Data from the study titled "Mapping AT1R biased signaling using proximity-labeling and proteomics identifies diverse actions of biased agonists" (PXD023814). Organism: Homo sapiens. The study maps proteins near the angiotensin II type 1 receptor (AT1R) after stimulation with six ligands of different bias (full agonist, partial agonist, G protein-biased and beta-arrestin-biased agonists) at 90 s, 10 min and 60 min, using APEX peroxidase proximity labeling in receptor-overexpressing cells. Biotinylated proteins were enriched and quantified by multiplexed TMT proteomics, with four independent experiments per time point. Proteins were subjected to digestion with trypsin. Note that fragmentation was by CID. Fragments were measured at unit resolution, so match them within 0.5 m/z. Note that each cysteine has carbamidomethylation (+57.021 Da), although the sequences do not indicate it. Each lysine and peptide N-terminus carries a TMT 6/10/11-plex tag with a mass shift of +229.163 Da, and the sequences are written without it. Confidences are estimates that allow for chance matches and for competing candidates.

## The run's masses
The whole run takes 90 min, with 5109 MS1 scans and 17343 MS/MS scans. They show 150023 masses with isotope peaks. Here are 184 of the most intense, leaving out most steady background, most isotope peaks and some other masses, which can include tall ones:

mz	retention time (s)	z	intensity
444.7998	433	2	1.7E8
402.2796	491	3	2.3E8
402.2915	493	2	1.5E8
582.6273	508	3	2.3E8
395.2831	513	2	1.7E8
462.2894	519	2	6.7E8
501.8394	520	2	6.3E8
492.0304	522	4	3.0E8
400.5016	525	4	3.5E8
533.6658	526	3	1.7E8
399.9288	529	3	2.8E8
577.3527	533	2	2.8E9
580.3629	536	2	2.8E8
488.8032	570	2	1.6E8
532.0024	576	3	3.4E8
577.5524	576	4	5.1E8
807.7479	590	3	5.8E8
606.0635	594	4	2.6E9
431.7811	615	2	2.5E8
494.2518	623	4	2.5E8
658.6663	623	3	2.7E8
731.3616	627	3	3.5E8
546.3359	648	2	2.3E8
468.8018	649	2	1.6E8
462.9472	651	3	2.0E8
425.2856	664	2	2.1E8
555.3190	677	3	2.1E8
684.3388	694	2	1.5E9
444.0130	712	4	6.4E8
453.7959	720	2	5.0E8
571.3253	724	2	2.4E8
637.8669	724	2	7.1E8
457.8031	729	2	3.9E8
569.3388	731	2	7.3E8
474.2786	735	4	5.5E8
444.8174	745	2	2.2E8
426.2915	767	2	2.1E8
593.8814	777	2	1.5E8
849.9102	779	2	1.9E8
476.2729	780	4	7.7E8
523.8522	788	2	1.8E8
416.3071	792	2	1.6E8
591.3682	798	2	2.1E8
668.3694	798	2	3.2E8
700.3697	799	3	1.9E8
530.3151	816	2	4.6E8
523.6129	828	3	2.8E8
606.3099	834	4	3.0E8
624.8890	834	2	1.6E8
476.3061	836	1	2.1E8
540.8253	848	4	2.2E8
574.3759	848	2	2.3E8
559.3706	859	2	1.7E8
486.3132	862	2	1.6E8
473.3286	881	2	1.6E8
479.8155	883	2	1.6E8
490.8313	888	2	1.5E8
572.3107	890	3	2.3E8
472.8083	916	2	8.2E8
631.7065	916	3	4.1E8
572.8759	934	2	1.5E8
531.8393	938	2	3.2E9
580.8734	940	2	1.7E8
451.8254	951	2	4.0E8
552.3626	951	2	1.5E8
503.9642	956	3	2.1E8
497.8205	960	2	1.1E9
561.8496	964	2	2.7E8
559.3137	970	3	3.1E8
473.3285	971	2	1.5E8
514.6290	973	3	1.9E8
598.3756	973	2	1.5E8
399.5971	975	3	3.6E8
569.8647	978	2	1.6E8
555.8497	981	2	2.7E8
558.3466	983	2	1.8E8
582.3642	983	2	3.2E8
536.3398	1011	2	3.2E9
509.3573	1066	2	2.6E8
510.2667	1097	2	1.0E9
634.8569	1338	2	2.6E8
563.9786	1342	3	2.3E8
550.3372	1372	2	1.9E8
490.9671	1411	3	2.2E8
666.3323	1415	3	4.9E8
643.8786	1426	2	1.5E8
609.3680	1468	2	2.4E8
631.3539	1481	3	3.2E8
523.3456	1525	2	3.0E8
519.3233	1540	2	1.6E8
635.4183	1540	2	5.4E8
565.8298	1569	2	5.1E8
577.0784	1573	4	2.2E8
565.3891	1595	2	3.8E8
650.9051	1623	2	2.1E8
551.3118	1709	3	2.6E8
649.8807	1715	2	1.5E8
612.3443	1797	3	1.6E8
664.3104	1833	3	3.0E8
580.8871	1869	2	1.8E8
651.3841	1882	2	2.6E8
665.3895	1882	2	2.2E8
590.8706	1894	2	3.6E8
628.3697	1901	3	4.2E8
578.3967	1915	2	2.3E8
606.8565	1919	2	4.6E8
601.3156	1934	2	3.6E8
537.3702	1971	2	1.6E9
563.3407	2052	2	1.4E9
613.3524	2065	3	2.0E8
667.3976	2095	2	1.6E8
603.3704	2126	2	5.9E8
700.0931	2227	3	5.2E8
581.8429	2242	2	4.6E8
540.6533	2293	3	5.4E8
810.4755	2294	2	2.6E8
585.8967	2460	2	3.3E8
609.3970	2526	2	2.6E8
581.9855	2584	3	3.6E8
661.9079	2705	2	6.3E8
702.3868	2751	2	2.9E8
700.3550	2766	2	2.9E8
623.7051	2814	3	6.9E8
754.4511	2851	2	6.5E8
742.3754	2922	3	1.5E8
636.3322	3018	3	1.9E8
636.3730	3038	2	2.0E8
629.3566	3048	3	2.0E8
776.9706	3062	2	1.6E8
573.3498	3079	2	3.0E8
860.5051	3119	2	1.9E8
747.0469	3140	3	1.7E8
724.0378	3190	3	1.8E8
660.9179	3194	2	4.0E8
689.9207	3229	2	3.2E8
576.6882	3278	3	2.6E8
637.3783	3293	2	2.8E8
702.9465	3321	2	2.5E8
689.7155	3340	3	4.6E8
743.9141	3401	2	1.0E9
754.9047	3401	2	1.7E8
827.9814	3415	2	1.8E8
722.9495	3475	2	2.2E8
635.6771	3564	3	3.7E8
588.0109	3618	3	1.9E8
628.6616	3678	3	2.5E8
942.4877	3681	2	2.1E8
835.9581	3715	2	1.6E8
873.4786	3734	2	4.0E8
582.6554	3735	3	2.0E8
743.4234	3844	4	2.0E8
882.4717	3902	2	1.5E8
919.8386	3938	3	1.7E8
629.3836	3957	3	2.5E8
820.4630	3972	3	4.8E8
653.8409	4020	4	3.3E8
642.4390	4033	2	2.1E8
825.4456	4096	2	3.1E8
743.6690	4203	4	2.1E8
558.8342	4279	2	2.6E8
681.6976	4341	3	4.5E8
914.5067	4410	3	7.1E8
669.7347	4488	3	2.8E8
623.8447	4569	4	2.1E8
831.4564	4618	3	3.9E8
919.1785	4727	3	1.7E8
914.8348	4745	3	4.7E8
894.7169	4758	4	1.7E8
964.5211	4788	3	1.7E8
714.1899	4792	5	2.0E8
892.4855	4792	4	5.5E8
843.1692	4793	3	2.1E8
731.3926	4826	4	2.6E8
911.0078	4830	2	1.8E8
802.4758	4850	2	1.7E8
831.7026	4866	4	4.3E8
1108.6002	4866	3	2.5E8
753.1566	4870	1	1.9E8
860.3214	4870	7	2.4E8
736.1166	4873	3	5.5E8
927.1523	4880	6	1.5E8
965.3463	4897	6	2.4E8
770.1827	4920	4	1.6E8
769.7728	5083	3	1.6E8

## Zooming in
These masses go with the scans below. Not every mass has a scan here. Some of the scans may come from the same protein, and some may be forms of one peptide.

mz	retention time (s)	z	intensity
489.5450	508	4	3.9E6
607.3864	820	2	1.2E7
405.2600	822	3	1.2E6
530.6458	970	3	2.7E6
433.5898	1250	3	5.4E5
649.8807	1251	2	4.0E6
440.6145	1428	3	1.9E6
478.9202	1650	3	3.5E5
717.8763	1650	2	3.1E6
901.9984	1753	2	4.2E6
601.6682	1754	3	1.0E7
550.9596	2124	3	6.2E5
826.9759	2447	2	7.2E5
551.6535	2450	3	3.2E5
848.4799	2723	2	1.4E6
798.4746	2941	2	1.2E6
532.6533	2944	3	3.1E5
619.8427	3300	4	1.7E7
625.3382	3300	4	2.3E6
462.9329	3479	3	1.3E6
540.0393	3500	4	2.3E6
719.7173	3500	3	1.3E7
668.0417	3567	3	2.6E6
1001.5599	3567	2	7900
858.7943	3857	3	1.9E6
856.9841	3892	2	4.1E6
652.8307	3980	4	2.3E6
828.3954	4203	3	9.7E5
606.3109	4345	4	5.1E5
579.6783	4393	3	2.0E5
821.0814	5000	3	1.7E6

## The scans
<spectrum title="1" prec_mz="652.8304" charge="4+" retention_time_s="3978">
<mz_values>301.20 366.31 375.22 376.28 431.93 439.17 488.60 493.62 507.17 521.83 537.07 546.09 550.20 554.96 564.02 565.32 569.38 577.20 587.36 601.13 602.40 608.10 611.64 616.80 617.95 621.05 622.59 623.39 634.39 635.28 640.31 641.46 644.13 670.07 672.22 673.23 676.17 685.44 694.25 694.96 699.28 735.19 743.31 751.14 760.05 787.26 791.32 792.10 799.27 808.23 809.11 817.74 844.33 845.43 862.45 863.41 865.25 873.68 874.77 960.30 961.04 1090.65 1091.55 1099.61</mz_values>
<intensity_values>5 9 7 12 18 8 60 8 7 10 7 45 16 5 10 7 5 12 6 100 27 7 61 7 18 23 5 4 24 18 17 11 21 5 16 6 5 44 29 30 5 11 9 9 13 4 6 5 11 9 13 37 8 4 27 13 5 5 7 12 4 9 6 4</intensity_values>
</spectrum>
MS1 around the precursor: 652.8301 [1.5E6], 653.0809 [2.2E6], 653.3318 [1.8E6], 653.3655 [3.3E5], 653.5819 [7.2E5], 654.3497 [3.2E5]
Top candidate: AYTSPLIDMFNNPATAAPNSQR (prob. 0.99)
Peaks accounted for: 601.13 (y5) | 817.74 (y15^2) | 694.25 (y13^2) | 862.45 (b6) | 634.39 (b4-18) | 621.05 (y12^2) | 672.22 (y6) | 863.41 (b6 13C) | 760.05 (y14^2) | 799.27 (b12^2) | 564.02 (y11^2) | 1090.65 (b8) | 743.31 (y7) | 844.33 (y8) | 565.32 (b3) | 673.23 (y6 13C) | 1091.55 (b8 13C) | 845.43 (y8 13C)

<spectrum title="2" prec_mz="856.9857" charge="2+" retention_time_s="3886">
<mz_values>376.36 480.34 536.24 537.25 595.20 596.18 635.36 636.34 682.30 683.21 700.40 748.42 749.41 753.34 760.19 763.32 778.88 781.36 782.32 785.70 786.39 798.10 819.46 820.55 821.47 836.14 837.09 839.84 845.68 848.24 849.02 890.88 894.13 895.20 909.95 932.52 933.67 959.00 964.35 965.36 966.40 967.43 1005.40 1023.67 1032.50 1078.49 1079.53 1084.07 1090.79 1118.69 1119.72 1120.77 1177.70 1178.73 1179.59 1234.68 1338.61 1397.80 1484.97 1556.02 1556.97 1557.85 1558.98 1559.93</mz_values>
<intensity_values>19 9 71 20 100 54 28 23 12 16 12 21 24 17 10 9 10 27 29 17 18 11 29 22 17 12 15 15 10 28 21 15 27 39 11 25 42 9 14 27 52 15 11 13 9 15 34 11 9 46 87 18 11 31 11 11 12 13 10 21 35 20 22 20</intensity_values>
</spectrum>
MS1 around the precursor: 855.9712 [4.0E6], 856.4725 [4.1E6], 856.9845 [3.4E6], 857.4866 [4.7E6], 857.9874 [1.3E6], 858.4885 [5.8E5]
Top candidate: SYDSVLALVCK (prob. 0.99)
Peaks accounted for: 595.20 (b3) | 536.24 (y2) | 1118.69 (y8) | 819.46 (y5) | 635.36 (y3) | 965.36 (b7) | 781.36 (b5) | 932.52 (y6) | 748.42 (y4) | 537.25 (y2 13C) | 376.36 (y1) | 753.34 (a5) | 1078.49 (b8) | 682.30 (b4) | 1177.70 (b9) | 480.34 (b2) | 763.32 (b5-18)

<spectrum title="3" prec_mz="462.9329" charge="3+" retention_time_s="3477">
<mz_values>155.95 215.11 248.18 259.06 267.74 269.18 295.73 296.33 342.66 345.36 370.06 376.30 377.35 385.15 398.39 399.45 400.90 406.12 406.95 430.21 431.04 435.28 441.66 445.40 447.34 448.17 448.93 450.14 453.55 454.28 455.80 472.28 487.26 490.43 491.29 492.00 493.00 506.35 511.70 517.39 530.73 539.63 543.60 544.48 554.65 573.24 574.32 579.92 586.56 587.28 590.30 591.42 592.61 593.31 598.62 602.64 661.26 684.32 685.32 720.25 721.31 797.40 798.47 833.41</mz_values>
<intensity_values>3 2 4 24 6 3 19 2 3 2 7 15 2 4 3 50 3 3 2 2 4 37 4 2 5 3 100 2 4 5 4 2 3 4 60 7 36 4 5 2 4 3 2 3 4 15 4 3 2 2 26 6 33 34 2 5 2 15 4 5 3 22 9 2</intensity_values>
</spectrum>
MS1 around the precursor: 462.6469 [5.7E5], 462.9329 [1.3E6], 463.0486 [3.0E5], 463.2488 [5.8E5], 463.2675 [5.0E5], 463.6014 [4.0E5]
Top candidate: FCFLVDK (prob. 0.99)
Peaks accounted for: 448.93 (b5^2) | 491.29 (y2) | 399.45 (b4^2) | 590.30 (y3) | 797.40 (b4) | 295.73 (y3^2) | 684.32 (b3) | 573.24 (y3-17) | 376.30 (y1) | 798.47 (b4 13C) | 591.42 (y3 13C) | 685.32 (b3 13C) | 574.32 (y3-17 13C)

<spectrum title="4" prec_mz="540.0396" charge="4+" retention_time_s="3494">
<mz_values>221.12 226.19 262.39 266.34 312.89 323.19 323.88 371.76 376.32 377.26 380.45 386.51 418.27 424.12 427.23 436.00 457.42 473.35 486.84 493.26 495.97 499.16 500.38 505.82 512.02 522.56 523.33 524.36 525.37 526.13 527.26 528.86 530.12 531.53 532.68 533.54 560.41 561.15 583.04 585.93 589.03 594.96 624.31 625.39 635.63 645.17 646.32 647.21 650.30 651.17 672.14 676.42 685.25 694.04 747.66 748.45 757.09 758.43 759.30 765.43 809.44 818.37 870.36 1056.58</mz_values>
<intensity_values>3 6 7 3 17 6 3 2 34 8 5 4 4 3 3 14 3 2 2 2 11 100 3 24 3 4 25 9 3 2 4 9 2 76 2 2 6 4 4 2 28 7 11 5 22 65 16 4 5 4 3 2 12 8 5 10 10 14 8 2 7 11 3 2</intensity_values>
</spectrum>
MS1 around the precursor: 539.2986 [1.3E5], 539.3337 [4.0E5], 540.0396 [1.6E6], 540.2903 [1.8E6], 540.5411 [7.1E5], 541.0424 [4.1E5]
Top candidate: STLNPQWNESFTFK (prob. 0.99)
Peaks accounted for: 531.53 (b3) | 645.17 (b4) | 376.32 (y1) | 523.33 (y2) | 312.89 (y3^2) | 646.32 (b4 13C) | 436.00 (b6^2) | 758.43 (b11-18^2) | 624.31 (y3) | 818.37 (b12^2) | 757.09 (y10^2) | 524.36 (y2 13C) | 528.86 (b7^2) | 377.26 (y1 13C) | 694.04 (b10^2) | 650.30 (b9^2) | 625.39 (y3 13C) | 418.27 (b2) | 1056.58 (b7) | 585.93 (b8^2) | 532.68 (b3 13C)

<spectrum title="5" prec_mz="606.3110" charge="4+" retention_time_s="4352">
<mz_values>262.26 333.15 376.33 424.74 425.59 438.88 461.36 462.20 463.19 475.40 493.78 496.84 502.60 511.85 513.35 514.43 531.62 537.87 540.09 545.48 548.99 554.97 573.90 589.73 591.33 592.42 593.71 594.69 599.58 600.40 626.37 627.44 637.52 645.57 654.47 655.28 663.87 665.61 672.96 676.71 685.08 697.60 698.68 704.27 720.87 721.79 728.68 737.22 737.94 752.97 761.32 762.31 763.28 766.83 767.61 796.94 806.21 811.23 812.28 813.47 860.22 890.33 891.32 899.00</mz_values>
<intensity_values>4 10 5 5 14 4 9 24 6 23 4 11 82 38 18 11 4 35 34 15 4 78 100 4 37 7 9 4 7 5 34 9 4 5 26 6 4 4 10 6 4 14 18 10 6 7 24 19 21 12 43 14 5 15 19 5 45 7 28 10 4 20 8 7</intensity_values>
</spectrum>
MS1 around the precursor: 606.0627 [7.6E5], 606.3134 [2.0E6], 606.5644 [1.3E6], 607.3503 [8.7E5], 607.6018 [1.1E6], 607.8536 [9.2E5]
Top candidate: VAILWHEMWHEGLEEASR (prob. 0.99)
Peaks accounted for: 573.90 (b12^3) | 554.97 (b11^3) | 806.21 (y13^2) | 761.32 (y7) | 511.85 (b10^3) | 591.33 (y5) | 537.87 (y13^3) | 626.37 (b4) | 540.09 (b7^2) | 654.47 (b14^3) | 462.20 (y4) | 475.40 (b6^2) | 890.33 (y8) | 737.22 (y12^2) | 698.68 (y17^3 or b9^2) | 513.35 (b3) | 766.83 (b10^2) | 762.31 (y7 13C) | 672.96 (y11^2) | 704.27 (y6) | 333.15 (y3) | 627.44 (b4 13C) | 891.32 (y8 13C) | 592.42 (y5 13C) | 899.00 (y14^2) | 463.19 (y4 13C)

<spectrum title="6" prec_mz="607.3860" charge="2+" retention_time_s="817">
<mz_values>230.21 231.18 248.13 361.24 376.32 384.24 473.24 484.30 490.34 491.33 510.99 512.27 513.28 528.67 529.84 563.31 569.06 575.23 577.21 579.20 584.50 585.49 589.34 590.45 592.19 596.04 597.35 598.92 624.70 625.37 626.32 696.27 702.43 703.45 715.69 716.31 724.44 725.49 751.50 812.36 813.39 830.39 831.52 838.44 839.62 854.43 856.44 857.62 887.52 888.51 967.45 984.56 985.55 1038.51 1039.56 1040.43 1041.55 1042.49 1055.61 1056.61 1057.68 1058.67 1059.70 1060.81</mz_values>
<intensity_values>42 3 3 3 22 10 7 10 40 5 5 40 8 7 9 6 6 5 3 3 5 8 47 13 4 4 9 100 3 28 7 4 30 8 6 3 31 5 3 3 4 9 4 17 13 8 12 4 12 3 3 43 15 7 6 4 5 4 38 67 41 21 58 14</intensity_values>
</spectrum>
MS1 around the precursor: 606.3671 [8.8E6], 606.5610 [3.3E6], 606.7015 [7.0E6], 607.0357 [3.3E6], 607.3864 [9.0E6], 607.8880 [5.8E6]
Top candidate: PGQLVNK (prob. 0.99)
Peaks accounted for: 589.34 (y3) | 490.34 (y2) | 512.27 (b3) | 724.44 (b5) | 702.43 (y4) | 625.37 (b4) | 376.32 (y1) | 838.44 (b6) | 590.45 (y3 13C) | 887.52 (y6) | 384.24 (b2) | 484.30 (a3) | 830.39 (y5) | 597.35 (a4) | 513.28 (b3 13C) | 703.45 (y4 13C) | 626.32 (b4 13C) | 473.24 (y2-17) | 725.49 (b5 13C) | 491.33 (y2 13C) | 831.52 (y5 13C) | 813.39 (y5-17) | 888.51 (y6 13C)

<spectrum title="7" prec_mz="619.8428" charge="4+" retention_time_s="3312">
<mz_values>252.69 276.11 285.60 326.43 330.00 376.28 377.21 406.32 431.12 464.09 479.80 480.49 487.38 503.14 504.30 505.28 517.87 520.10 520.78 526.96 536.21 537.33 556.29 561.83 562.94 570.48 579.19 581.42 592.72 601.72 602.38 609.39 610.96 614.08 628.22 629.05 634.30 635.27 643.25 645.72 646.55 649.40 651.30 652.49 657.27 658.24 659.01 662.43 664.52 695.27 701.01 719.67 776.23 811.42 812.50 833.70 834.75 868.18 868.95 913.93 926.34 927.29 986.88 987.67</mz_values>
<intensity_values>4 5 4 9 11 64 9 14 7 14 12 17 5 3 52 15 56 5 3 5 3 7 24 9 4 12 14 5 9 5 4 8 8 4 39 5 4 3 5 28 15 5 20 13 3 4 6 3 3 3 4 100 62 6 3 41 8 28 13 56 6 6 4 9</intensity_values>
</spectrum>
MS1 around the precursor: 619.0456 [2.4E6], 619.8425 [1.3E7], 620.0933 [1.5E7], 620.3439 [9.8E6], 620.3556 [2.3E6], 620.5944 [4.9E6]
Top candidate: AKPPPPDEFLDCFQK (prob. 0.99)
Peaks accounted for: 719.67 (b9^2) | 376.28 (y1) | 776.23 (b10^2) | 913.93 (b12^2) | 504.30 (y2) | 833.70 (b11^2) | 645.72 (b8^2) | 651.30 (y3) | 505.28 (y2 13C) | 406.32 (y4^2) | 330.00 (b2^2) | 326.43 (y3^2) | 377.21 (y1 13C) | 811.42 (y4) | 926.34 (y5) | 581.42 (b7^2) | 812.50 (y4 13C)

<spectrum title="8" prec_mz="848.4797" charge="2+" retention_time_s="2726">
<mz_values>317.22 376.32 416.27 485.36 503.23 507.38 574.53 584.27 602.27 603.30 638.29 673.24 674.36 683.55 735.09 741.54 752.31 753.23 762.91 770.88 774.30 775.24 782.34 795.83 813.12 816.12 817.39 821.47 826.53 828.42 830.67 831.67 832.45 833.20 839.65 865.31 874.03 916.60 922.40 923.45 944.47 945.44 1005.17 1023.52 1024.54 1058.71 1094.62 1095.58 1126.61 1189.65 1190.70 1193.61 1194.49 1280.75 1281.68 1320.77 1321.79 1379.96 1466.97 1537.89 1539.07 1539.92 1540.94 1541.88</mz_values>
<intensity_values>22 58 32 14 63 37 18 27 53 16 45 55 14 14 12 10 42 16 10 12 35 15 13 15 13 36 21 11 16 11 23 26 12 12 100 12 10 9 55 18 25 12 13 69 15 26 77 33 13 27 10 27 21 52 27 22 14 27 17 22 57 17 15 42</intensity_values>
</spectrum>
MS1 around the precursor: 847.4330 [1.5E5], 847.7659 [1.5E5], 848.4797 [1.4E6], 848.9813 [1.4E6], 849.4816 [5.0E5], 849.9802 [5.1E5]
Top candidate: SVSVATGLNMMK (prob. 0.99)
Peaks accounted for: 839.65 (parent-18^2) | 1094.62 (y8) | 1023.52 (y7) | 503.23 (b3) | 376.32 (y1) | 673.24 (b5) | 922.40 (y6) | 602.27 (b4) | 1280.75 (y10) | 638.29 (y3) | 752.31 (y4) | 507.38 (y2) | 774.30 (b6) | 1095.58 (y8 13C) | 416.27 (b2) | 1189.65 (b10) | 1379.96 (y11) | 1193.61 (y9) | 1281.68 (y10 13C) | 584.27 (b4-18) | 1058.71 (b9) | 944.47 (b8) | 1320.77 (b11) | 317.22 (b1) | 1194.49 (y9 13C) | 923.45 (y6 13C) | 603.30 (b4 13C) | 753.23 (y4 13C) | 1024.54 (y7 13C) | 775.24 (b6 13C) | 674.36 (b5 13C) | 1321.79 (b11 13C) | 485.36 (b3-18) | 945.44 (b8 13C) | 865.31 (y5) | 1190.70 (b10 13C)

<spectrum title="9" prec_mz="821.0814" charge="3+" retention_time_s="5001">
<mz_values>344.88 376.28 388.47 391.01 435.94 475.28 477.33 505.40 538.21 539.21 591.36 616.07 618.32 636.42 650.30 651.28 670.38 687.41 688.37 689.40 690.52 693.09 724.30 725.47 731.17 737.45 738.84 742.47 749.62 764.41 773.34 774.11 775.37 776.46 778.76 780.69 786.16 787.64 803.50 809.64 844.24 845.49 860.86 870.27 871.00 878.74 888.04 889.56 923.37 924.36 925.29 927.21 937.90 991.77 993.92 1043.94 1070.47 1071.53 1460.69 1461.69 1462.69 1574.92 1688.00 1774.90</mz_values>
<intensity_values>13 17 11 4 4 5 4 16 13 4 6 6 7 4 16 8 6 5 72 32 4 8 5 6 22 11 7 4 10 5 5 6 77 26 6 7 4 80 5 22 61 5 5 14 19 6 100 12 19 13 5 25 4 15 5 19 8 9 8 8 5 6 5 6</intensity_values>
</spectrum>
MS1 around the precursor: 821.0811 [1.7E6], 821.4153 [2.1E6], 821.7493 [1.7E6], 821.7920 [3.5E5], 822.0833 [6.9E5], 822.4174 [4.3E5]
Top candidate: CFLSWFCDDILSPNTK (prob. 0.99)
Peaks accounted for: 787.64 (b10^2) | 775.37 (y5) | 688.37 (y4) | 844.24 (b11^2) | 689.40 (y4 13C) | 776.46 (y5 13C) | 927.21 (b13-18^2) | 731.17 (b9^2) | 1043.94 (b15^2) | 923.37 (b5) | 376.28 (y1) | 650.30 (b3) | 924.36 (b5 13C) | 344.88 (y4^2) | 737.45 (b4) | 388.47 (y5^2) | 1460.69 (b9) | 1461.69 (b9 13C) | 1070.47 (b6) | 651.28 (b3 13C) | 670.38 (y4-18) | 591.36 (y3) | 687.41 (y10-18^2) | 477.33 (y2)

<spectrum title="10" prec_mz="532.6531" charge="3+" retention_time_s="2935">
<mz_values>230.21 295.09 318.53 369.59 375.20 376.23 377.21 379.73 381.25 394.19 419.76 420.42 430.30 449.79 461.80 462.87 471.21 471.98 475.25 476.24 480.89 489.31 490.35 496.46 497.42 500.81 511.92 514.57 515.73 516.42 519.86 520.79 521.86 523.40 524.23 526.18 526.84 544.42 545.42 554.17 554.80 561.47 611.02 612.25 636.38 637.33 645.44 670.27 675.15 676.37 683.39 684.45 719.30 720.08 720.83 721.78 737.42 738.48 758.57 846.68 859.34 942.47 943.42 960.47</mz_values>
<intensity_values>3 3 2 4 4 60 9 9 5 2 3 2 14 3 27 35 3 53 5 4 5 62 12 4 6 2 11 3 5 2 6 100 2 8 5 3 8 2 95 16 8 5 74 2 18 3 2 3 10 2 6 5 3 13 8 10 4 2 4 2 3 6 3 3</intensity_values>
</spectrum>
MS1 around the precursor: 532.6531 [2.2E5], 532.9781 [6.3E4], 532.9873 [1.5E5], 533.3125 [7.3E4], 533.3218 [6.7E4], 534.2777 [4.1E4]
Top candidate: SAEQLTTFLK (prob. 0.98)
Peaks accounted for: 545.42 (b8-18^2) | 611.02 (b9^2) | 489.31 (y2) | 376.23 (y1) | 471.98 (b7-18^2) | 636.38 (y3) | 554.17 (b8^2) | 430.30 (b6^2) | 490.35 (y2 13C) | 377.21 (y1 13C) | 379.73 (b5^2) | 737.42 (y4) | 758.57 (b5) | 960.47 (b7) | 637.33 (y3 13C) | 859.34 (b6) | 419.76 (y5^2) | 645.44 (b4) | 738.48 (y4 13C)

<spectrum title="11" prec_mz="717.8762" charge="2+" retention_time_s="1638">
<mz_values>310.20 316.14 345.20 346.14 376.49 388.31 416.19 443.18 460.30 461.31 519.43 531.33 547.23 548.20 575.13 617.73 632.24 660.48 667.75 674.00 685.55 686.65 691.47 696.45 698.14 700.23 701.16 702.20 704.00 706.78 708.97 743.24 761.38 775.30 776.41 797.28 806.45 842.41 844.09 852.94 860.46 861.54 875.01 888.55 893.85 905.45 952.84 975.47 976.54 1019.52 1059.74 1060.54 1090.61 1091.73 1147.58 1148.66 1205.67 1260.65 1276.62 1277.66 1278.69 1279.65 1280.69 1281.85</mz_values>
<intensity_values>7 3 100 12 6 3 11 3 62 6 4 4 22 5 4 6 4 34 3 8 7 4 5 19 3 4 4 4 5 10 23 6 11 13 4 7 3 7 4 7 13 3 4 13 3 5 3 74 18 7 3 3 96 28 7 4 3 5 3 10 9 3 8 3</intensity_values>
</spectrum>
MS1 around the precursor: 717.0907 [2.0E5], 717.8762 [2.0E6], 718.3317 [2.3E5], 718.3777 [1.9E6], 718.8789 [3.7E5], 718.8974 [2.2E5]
Top candidate: DAMITVDDGIR (prob. 0.99)
Peaks accounted for: 345.20 (y3 or b1) | 1090.61 (y10) | 975.47 (b7) | 460.30 (y4) | 660.48 (b4) | 1091.73 (y10 13C) | 708.97 (parent-18^2) | 547.23 (b3) | 976.54 (b7 13C) | 888.55 (y8) | 775.30 (y7) | 860.46 (b6) | 416.19 (b2) | 761.38 (b5) | 842.41 (b6-18) | 1019.52 (y9) | 1147.58 (b9) | 461.31 (y4 13C) | 1260.65 (b10) | 548.20 (b3 13C) | 1148.66 (b9 13C) | 776.41 (y7 13C) | 443.18 (y4-17) | 861.54 (b6 13C)

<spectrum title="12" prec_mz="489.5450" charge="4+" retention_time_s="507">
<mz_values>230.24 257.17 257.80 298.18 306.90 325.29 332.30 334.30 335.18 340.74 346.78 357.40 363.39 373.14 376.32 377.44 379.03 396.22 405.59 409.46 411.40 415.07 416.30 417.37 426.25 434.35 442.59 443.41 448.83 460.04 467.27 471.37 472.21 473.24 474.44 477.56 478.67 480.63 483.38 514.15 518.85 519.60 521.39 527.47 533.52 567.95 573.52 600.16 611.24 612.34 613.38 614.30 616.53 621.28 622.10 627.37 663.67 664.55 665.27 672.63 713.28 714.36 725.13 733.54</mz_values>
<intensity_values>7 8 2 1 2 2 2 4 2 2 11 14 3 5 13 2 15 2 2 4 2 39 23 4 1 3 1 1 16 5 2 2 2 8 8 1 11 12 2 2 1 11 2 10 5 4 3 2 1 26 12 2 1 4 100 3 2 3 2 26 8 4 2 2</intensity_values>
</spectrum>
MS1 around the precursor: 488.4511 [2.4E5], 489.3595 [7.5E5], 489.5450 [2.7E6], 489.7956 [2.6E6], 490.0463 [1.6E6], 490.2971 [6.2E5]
Top candidate: SVPVTPARPPPHNK (prob. 0.99)
Peaks accounted for: 622.10 (y9^2) | 415.07 (y9^3) | 672.63 (y10^2) | 612.34 (b4) | 448.83 (y10^3) | 357.40 (b5^2) | 376.32 (y1) | 613.38 (b4 13C) | 519.60 (b8^2) | 527.47 (b13^3) | 473.24 (y2-17) | 713.28 (b5) | 567.95 (b9^2) | 714.36 (b5 13C) | 573.52 (y8^2) | 627.37 (y3) | 377.44 (y1 13C)

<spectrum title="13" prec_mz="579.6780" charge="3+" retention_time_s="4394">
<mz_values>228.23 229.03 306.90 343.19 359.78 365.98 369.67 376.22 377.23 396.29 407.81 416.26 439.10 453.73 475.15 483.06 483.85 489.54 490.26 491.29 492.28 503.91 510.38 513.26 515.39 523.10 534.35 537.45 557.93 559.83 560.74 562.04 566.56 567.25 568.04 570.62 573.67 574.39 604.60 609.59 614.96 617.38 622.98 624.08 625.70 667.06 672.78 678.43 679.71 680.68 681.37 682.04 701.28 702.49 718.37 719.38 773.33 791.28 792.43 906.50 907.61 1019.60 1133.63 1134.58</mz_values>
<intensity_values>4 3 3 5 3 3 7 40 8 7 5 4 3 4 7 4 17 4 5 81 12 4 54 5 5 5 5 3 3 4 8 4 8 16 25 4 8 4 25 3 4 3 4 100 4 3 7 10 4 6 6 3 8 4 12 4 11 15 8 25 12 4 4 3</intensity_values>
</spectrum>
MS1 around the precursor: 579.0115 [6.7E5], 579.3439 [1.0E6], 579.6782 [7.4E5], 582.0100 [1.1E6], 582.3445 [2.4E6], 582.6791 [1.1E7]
Top candidate: LTAYLDLNLDK (prob. 0.99)
Peaks accounted for: 624.08 (b9^2) | 491.29 (y2) | 510.38 (b7^2) | 376.22 (y1) | 906.50 (b6) | 567.25 (b8^2) | 718.37 (y4) | 492.28 (y2 13C) | 907.61 (b6 13C) | 678.43 (b4) | 573.67 (parent-18^3) | 377.23 (y1 13C) | 396.29 (b5^2) | 681.37 (b10^2) | 343.19 (b1) | 515.39 (b3) | 719.38 (y4 13C) | 453.73 (b6^2) | 1019.60 (b7) | 1133.63 (b8) | 1134.58 (b8 13C)

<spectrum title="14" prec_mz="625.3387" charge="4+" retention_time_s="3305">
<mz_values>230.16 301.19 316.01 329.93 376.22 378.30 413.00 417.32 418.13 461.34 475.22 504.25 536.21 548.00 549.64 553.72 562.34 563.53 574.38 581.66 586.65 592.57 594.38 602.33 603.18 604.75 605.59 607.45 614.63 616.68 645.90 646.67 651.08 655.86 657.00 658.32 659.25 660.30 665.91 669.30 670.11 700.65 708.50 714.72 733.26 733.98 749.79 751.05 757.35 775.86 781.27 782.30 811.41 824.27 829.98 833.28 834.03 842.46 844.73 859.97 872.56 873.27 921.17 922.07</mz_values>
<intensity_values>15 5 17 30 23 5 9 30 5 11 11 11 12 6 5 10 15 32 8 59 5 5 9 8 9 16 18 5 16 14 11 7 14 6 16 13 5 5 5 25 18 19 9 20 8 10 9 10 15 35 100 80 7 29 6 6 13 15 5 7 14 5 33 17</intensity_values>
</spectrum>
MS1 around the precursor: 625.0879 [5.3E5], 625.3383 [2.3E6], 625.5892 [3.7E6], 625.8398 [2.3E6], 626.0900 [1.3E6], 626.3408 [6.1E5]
Relative to scan 7, the neutral mass is about 21.98 Da heavier. Recurring here: scan 7's b2^2, b7^2, b8^2, y1, y2 and y4. Moved by the same mass, divided by the ion's charge: that scan's b11^2 to 844.73.
Top candidate: AKPPPPDEFLDCFQK plus a sodium ion in place of a proton (+21.982 Da), site not determined (prob. 0.90)
Peaks accounted for: 581.66 (b7^2) | 775.86 (b10^2 or y10^2) | 921.17 (y13^2) | 329.93 (b2^2) | 824.27 (y11^2) | 669.30 (y8^2) | 376.22 (y1) | 604.75 (y7^2) | 872.56 (y12^2) | 658.32 (b2) | 475.22 (b5^2 or y5^2) | 504.25 (y2) | 645.90 (b8^2) | 811.41 (y4) | 659.25 (b2 13C) | 378.30 (b3^2) | 844.73 (b11^2) | 301.19 (b1)

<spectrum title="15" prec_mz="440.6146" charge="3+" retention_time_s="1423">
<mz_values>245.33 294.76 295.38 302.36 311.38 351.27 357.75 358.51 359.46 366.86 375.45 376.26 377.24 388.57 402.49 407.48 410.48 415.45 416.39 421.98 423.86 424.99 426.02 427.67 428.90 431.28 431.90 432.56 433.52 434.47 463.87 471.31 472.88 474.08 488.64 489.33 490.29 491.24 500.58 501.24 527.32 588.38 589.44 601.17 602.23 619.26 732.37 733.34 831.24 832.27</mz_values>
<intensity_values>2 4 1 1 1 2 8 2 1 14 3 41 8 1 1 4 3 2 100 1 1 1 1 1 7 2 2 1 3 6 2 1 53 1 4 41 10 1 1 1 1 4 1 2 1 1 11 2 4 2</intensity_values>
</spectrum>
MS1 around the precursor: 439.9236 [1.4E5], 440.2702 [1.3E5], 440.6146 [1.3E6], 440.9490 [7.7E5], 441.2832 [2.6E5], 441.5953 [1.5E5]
Top candidate: GSSASLVLK (prob. 0.80)
Peaks accounted for: 416.39 (b7^2) | 472.88 (b8^2) | 376.26 (y1) | 489.33 (y2) | 366.86 (b6^2) | 732.37 (b6) | 490.29 (y2 13C) | 357.75 (b6-18^2) | 377.24 (y1 13C) | 294.76 (y3^2) | 588.38 (y3) | 733.34 (b6 13C) | 245.33 (y2^2) | 589.44 (y3 13C)

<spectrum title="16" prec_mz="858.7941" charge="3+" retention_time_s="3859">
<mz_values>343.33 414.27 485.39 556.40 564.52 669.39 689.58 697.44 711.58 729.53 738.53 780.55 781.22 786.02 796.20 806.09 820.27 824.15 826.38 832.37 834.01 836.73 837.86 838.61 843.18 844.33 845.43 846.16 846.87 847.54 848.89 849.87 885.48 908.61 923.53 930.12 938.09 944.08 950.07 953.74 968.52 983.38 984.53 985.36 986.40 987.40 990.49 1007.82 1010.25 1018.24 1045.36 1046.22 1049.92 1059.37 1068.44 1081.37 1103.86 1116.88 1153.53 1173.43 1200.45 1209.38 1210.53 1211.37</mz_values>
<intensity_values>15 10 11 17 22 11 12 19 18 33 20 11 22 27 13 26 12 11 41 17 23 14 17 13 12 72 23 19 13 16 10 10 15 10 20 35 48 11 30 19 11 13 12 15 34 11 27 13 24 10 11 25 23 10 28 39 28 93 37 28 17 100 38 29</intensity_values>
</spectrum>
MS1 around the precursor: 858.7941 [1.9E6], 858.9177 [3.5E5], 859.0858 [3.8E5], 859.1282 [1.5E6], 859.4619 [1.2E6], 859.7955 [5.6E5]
Top candidate: unidentified

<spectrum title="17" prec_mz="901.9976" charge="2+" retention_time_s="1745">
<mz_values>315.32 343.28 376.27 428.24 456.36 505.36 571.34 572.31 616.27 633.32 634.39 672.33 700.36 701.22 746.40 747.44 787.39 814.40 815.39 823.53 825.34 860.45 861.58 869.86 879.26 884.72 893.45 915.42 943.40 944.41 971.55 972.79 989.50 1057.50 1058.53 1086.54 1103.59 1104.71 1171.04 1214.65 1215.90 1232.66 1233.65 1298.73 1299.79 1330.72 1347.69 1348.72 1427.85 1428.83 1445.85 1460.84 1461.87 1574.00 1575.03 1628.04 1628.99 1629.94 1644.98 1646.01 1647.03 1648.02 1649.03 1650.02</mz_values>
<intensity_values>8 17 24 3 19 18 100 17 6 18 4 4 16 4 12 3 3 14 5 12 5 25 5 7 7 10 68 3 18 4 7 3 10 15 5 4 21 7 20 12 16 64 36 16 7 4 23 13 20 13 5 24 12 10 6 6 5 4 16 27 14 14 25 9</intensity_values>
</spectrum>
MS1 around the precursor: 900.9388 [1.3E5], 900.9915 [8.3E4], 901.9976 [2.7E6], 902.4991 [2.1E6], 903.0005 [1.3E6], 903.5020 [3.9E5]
Top candidate: LLDENENLQEK (prob. 0.99)
Peaks accounted for: 571.34 (b3) | 1232.66 (y8) | 1233.65 (y8 13C) | 860.45 (y5) | 1460.84 (y10) | 376.27 (y1) | 1347.69 (y9) | 1103.59 (y7) | 1427.85 (b10) | 456.36 (b2) | 943.40 (b6) | 505.36 (y2) | 633.32 (y3) | 343.28 (b1) | 572.31 (b3 13C) | 700.36 (b4) | 1298.73 (b9) | 1057.50 (b7) | 814.40 (b5) | 1428.83 (b10 13C) | 1348.72 (y9 13C) | 1461.87 (y10 13C) | 1214.65 (y8-18) | 746.40 (y4) | 989.50 (y6) | 315.32 (a1) | 1104.71 (y7 13C) | 1299.79 (b9 13C) | 971.55 (y6-18) | 616.27 (y3-17) | 861.58 (y5 13C) | 815.39 (b5 13C) | 1058.53 (b7 13C) | 1086.54 (y7-17) | 944.41 (b6 13C) | 1330.72 (y9-17) | 701.22 (b4 13C) | 634.39 (y3 13C) | 672.33 (a4) | 915.42 (a6) | 747.44 (y4 13C) | 428.24 (a2)

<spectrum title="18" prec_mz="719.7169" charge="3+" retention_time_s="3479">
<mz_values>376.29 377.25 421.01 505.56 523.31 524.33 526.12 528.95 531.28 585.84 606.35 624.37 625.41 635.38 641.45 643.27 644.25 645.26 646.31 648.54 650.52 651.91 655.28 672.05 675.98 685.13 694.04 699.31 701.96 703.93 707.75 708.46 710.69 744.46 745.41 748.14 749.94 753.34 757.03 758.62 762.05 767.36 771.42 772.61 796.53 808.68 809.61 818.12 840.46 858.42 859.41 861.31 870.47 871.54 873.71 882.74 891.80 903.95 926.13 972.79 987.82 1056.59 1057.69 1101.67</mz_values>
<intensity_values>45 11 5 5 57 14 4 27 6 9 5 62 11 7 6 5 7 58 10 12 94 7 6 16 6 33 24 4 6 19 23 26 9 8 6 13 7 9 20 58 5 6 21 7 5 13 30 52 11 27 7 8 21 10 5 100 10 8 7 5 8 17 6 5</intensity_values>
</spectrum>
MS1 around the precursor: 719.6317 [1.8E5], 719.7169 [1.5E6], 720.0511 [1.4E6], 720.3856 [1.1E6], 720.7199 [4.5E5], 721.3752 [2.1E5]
The same neutral mass as scan 4, in a different charge state and at about the same time. Shared peaks include that scan's b8^2, b9^2, b10^2, b12^2, y1, y2, y3 and y10^2.
Top candidate: STLNPQWNESFTFK (prob. 0.99)
Peaks accounted for: 882.74 (b13-18^2) | 650.52 (b9^2) | 624.37 (y3) | 758.62 (b11-18^2) | 645.26 (b4) | 523.31 (y2) | 818.12 (b12^2) | 376.29 (y1) | 685.13 (b10-18^2) | 858.42 (y5) | 528.95 (b7^2) | 708.46 (y9^2) | 694.04 (b10^2) | 771.42 (y4) | 870.47 (b6) | 757.03 (y10^2) | 1056.59 (b7) | 524.33 (y2 13C) | 625.41 (y3 13C) | 840.46 (y5-18) | 377.25 (y1 13C) | 646.31 (b4 13C) | 871.54 (b6 13C) | 891.80 (b13^2) | 585.84 (b8^2) | 753.34 (y4-18) | 859.41 (y5 13C) | 644.25 (y8^2) | 772.61 (y4 13C) | 767.36 (b11^2) | 1057.69 (b7 13C) | 531.28 (b3) | 1101.67 (y7) | 606.35 (y3-18)

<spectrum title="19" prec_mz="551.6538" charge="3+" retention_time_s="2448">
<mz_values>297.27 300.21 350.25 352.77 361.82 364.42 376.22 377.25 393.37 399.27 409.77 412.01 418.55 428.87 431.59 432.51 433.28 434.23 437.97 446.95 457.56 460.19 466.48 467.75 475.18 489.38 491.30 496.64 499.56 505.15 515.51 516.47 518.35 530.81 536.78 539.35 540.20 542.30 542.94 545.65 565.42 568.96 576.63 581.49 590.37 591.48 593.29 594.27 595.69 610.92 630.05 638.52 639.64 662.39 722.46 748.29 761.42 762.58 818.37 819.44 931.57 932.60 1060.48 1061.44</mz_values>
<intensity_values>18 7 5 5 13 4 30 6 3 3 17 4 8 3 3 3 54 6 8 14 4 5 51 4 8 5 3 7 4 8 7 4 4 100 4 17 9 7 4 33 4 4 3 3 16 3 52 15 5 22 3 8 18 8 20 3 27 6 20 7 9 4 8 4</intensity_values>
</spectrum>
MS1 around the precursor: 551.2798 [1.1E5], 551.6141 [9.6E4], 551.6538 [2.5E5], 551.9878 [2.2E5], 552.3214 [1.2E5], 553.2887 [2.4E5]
Top candidate: YVVAVGLECGK (prob. 0.99)
Peaks accounted for: 530.81 (b8^2) | 433.28 (y2) | 593.29 (y3) | 466.48 (b7^2) | 545.65 (parent-18^3) | 376.22 (y1) | 761.42 (b5) | 610.92 (b9^2) | 818.37 (b6 or y5-17) | 722.46 (y4) | 639.64 (b10^2) | 297.27 (y3^2) | 594.27 (y3 13C) | 446.95 (y6^2) | 361.82 (y4^2) | 931.57 (b7) | 662.39 (b4) | 1060.48 (b8) | 434.23 (y2 13C) | 762.58 (b5 13C) | 377.25 (y1 13C) | 932.60 (b7 13C) | 1061.44 (b8 13C) | 581.49 (y9^2)

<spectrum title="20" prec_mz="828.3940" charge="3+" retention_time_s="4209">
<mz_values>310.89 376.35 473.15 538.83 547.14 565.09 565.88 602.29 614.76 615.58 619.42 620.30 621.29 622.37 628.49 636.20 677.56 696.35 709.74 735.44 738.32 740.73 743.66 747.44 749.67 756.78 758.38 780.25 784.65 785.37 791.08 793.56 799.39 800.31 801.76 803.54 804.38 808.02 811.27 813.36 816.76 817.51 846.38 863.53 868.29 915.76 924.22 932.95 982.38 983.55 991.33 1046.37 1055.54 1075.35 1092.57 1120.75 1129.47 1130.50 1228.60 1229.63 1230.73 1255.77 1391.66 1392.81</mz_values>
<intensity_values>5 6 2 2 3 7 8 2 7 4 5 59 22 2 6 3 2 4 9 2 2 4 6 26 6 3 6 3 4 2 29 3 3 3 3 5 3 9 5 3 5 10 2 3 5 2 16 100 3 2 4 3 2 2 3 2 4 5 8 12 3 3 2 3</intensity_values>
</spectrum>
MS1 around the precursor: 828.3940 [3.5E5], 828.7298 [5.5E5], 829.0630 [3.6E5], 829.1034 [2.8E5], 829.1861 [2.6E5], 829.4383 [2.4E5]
Top candidate: YCWENFVYNDNEPFK (prob. 0.99)
Peaks accounted for: 620.30 (y3) | 621.29 (y3 13C) | 1228.60 (b7) | 376.35 (y1) | 749.67 (y4) | 628.49 (y8^2) | 696.35 (b8^2) | 1129.47 (b6) | 982.38 (b5) | 1255.77 (y8) | 863.53 (y5) | 1092.57 (y7) | 1391.66 (b8) | 983.55 (b5 13C)

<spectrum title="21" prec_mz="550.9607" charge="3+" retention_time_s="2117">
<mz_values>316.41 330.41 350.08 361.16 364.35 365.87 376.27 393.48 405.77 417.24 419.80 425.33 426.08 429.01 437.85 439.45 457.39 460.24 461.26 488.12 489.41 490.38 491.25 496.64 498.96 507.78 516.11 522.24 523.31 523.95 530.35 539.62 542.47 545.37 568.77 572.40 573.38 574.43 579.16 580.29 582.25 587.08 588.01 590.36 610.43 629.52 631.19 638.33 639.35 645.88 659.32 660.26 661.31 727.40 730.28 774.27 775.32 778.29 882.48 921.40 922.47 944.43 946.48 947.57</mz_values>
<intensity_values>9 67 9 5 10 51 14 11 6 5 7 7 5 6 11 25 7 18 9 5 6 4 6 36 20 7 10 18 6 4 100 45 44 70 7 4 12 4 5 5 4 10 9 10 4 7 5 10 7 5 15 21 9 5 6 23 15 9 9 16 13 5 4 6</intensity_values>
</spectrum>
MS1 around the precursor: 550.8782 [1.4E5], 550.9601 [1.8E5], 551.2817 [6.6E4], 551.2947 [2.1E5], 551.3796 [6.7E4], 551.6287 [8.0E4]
Top candidate: YEHAFNSIVWR (prob. 0.90)
Peaks accounted for: 330.41 (b3^2 or y5^2) | 365.87 (b4^2) | 539.62 (b7^2) | 496.64 (y8^2 or b6^2) | 439.45 (b5^2) | 774.27 (y6) | 660.26 (y5) | 460.24 (y3) | 522.24 (b2) | 921.40 (y7) | 659.32 (b3) | 775.32 (y6 13C) | 573.38 (y4) | 661.31 (y5 13C) | 523.31 (b2 13C) | 730.28 (b4) | 361.16 (y2) | 645.88 (b9^2) | 574.43 (y4 13C)

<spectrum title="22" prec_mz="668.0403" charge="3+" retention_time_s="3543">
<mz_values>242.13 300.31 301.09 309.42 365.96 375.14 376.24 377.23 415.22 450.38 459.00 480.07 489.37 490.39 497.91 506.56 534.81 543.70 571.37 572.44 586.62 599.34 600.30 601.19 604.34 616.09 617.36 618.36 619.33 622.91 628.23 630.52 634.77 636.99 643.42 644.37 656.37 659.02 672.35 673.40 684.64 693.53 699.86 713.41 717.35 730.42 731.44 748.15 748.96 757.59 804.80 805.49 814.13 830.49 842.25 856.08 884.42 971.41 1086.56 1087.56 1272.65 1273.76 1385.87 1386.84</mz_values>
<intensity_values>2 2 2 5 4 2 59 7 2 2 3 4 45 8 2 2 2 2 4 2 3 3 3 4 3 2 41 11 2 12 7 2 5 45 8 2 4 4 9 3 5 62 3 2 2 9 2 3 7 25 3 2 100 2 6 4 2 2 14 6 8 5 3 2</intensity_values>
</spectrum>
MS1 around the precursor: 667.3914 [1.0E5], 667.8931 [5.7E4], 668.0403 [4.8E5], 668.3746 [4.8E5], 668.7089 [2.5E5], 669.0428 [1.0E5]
Top candidate: LNNTPDSDWLQLK (prob. 0.99)
Peaks accounted for: 814.13 (b12^2) | 693.53 (b10^2) | 376.24 (y1) | 636.99 (b9^2) | 489.37 (y2) | 617.36 (y3) | 757.59 (b11^2) | 1086.56 (b8) | 618.36 (y3 13C) | 672.35 (b4) | 730.42 (y4) | 1272.65 (b9) | 490.39 (y2 13C) | 377.23 (y1 13C) | 1087.56 (b8 13C) | 1273.76 (b9 13C) | 571.37 (b3) | 599.34 (y3-18) | 673.40 (b4 13C) | 971.41 (b7) | 884.42 (b6) | 731.44 (y4 13C) | 543.70 (b8^2) | 534.81 (b8-18^2) | 713.41 (y4-17) | 572.44 (b3 13C)

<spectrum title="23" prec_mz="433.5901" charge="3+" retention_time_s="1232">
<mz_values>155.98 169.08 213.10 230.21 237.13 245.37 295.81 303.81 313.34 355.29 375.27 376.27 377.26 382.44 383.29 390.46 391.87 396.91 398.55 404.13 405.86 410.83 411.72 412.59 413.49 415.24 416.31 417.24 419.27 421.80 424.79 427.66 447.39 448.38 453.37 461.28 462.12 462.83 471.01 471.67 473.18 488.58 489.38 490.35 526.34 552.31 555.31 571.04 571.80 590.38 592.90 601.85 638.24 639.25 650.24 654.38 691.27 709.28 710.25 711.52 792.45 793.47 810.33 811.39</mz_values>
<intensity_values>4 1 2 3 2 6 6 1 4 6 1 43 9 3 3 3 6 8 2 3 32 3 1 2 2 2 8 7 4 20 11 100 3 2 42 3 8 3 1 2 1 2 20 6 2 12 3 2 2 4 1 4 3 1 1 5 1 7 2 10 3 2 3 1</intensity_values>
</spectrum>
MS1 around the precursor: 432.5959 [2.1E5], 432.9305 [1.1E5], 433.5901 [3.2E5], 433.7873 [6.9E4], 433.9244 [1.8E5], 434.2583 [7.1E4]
Top candidate: YMNATLK (prob. 0.95)
Peaks accounted for: 427.66 (parent-18^3) | 376.27 (y1) | 453.37 (b6-18^2 or y6^2) | 405.86 (b5^2) | 489.38 (y2) | 377.26 (y1 13C) | 396.91 (b5-18^2) | 709.28 (b4) | 355.29 (b4^2) | 490.35 (y2 13C) | 590.38 (y3) | 810.33 (b5) | 638.24 (b3) | 710.25 (b4 13C) | 811.39 (b5 13C)

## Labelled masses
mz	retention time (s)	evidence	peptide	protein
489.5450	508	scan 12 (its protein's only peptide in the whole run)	SVPVTPARPPPHNK	CDCA3 (rests on one peptide)
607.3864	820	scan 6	PGQLVNK	PAG1
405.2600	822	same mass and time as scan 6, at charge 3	PGQLVNK	PAG1
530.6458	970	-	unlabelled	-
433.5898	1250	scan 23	YMNATLK	BAIAP2L1
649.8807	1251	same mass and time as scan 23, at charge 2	YMNATLK	BAIAP2L1
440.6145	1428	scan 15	GSSASLVLK (uncertain)	SLC25A3, if the peptide is right
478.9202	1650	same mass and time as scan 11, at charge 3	DAMITVDDGIR	EPS8
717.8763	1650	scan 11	DAMITVDDGIR	EPS8
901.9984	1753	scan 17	LLDENENLQEK	PAG1
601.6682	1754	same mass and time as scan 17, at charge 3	LLDENENLQEK	PAG1
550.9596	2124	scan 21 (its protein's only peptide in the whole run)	YEHAFNSIVWR	STON2 (rests on one peptide)
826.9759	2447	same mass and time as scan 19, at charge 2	YVVAVGLECGK	ELP2
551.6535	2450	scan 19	YVVAVGLECGK	ELP2
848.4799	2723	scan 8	SVSVATGLNMMK	BAIAP2L1
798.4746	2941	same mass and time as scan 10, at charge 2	SAEQLTTFLK	FRYL
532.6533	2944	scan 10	SAEQLTTFLK	FRYL
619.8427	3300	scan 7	AKPPPPDEFLDCFQK	EPS8
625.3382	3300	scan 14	AKPPPPDEFLDCFQK and a sodium ion in place of a proton (+21.982 Da), position not fixed by the fragments	EPS8
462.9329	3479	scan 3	FCFLVDK	BAIAP2L1
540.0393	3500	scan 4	STLNPQWNESFTFK	PRKCA
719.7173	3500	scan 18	STLNPQWNESFTFK	PRKCA
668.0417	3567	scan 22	LNNTPDSDWLQLK	SLC39A10
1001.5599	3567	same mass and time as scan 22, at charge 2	LNNTPDSDWLQLK	SLC39A10
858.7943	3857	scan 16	unlabelled	-
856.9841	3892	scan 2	SYDSVLALVCK	EPS8
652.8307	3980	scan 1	AYTSPLIDMFNNPATAAPNSQR	BAIAP2L1
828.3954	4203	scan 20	YCWENFVYNDNEPFK	APOBEC3C
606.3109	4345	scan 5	VAILWHEMWHEGLEEASR	MTOR
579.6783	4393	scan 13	LTAYLDLNLDK	ITM2B
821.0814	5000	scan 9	CFLSWFCDDILSPNTK	APOBEC3C

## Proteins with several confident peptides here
- Scans 1, 3, 8 and 23: 4 peptides of BAR/IMD domain-containing adapter protein 2-like 1 (BAIAP2L1, Q9UHR4). These scans cover residues 114-120, 193-199, 292-313 and 329-340 of its 511 residues.
- Scans 2, 7, 11 and 14: 3 peptides of Epidermal growth factor receptor kinase substrate 8 (EPS8, Q12929). These scans cover residues 79-89, 144-154 and 320-334 of its 822 residues.
- Scans 6 and 17: 2 peptides of Phosphoprotein associated with glycosphingolipid-enriched microdomains 1 (PAG1, Q9NWQ8). These scans cover residues 264-274 and 323-329 of its 432 residues.
- Scans 9 and 20: 2 peptides of DNA dC->dU-editing enzyme APOBEC-3C (APOBEC3C, Q9NRW3). These scans cover residues 70-85 and 155-169 of its 190 residues.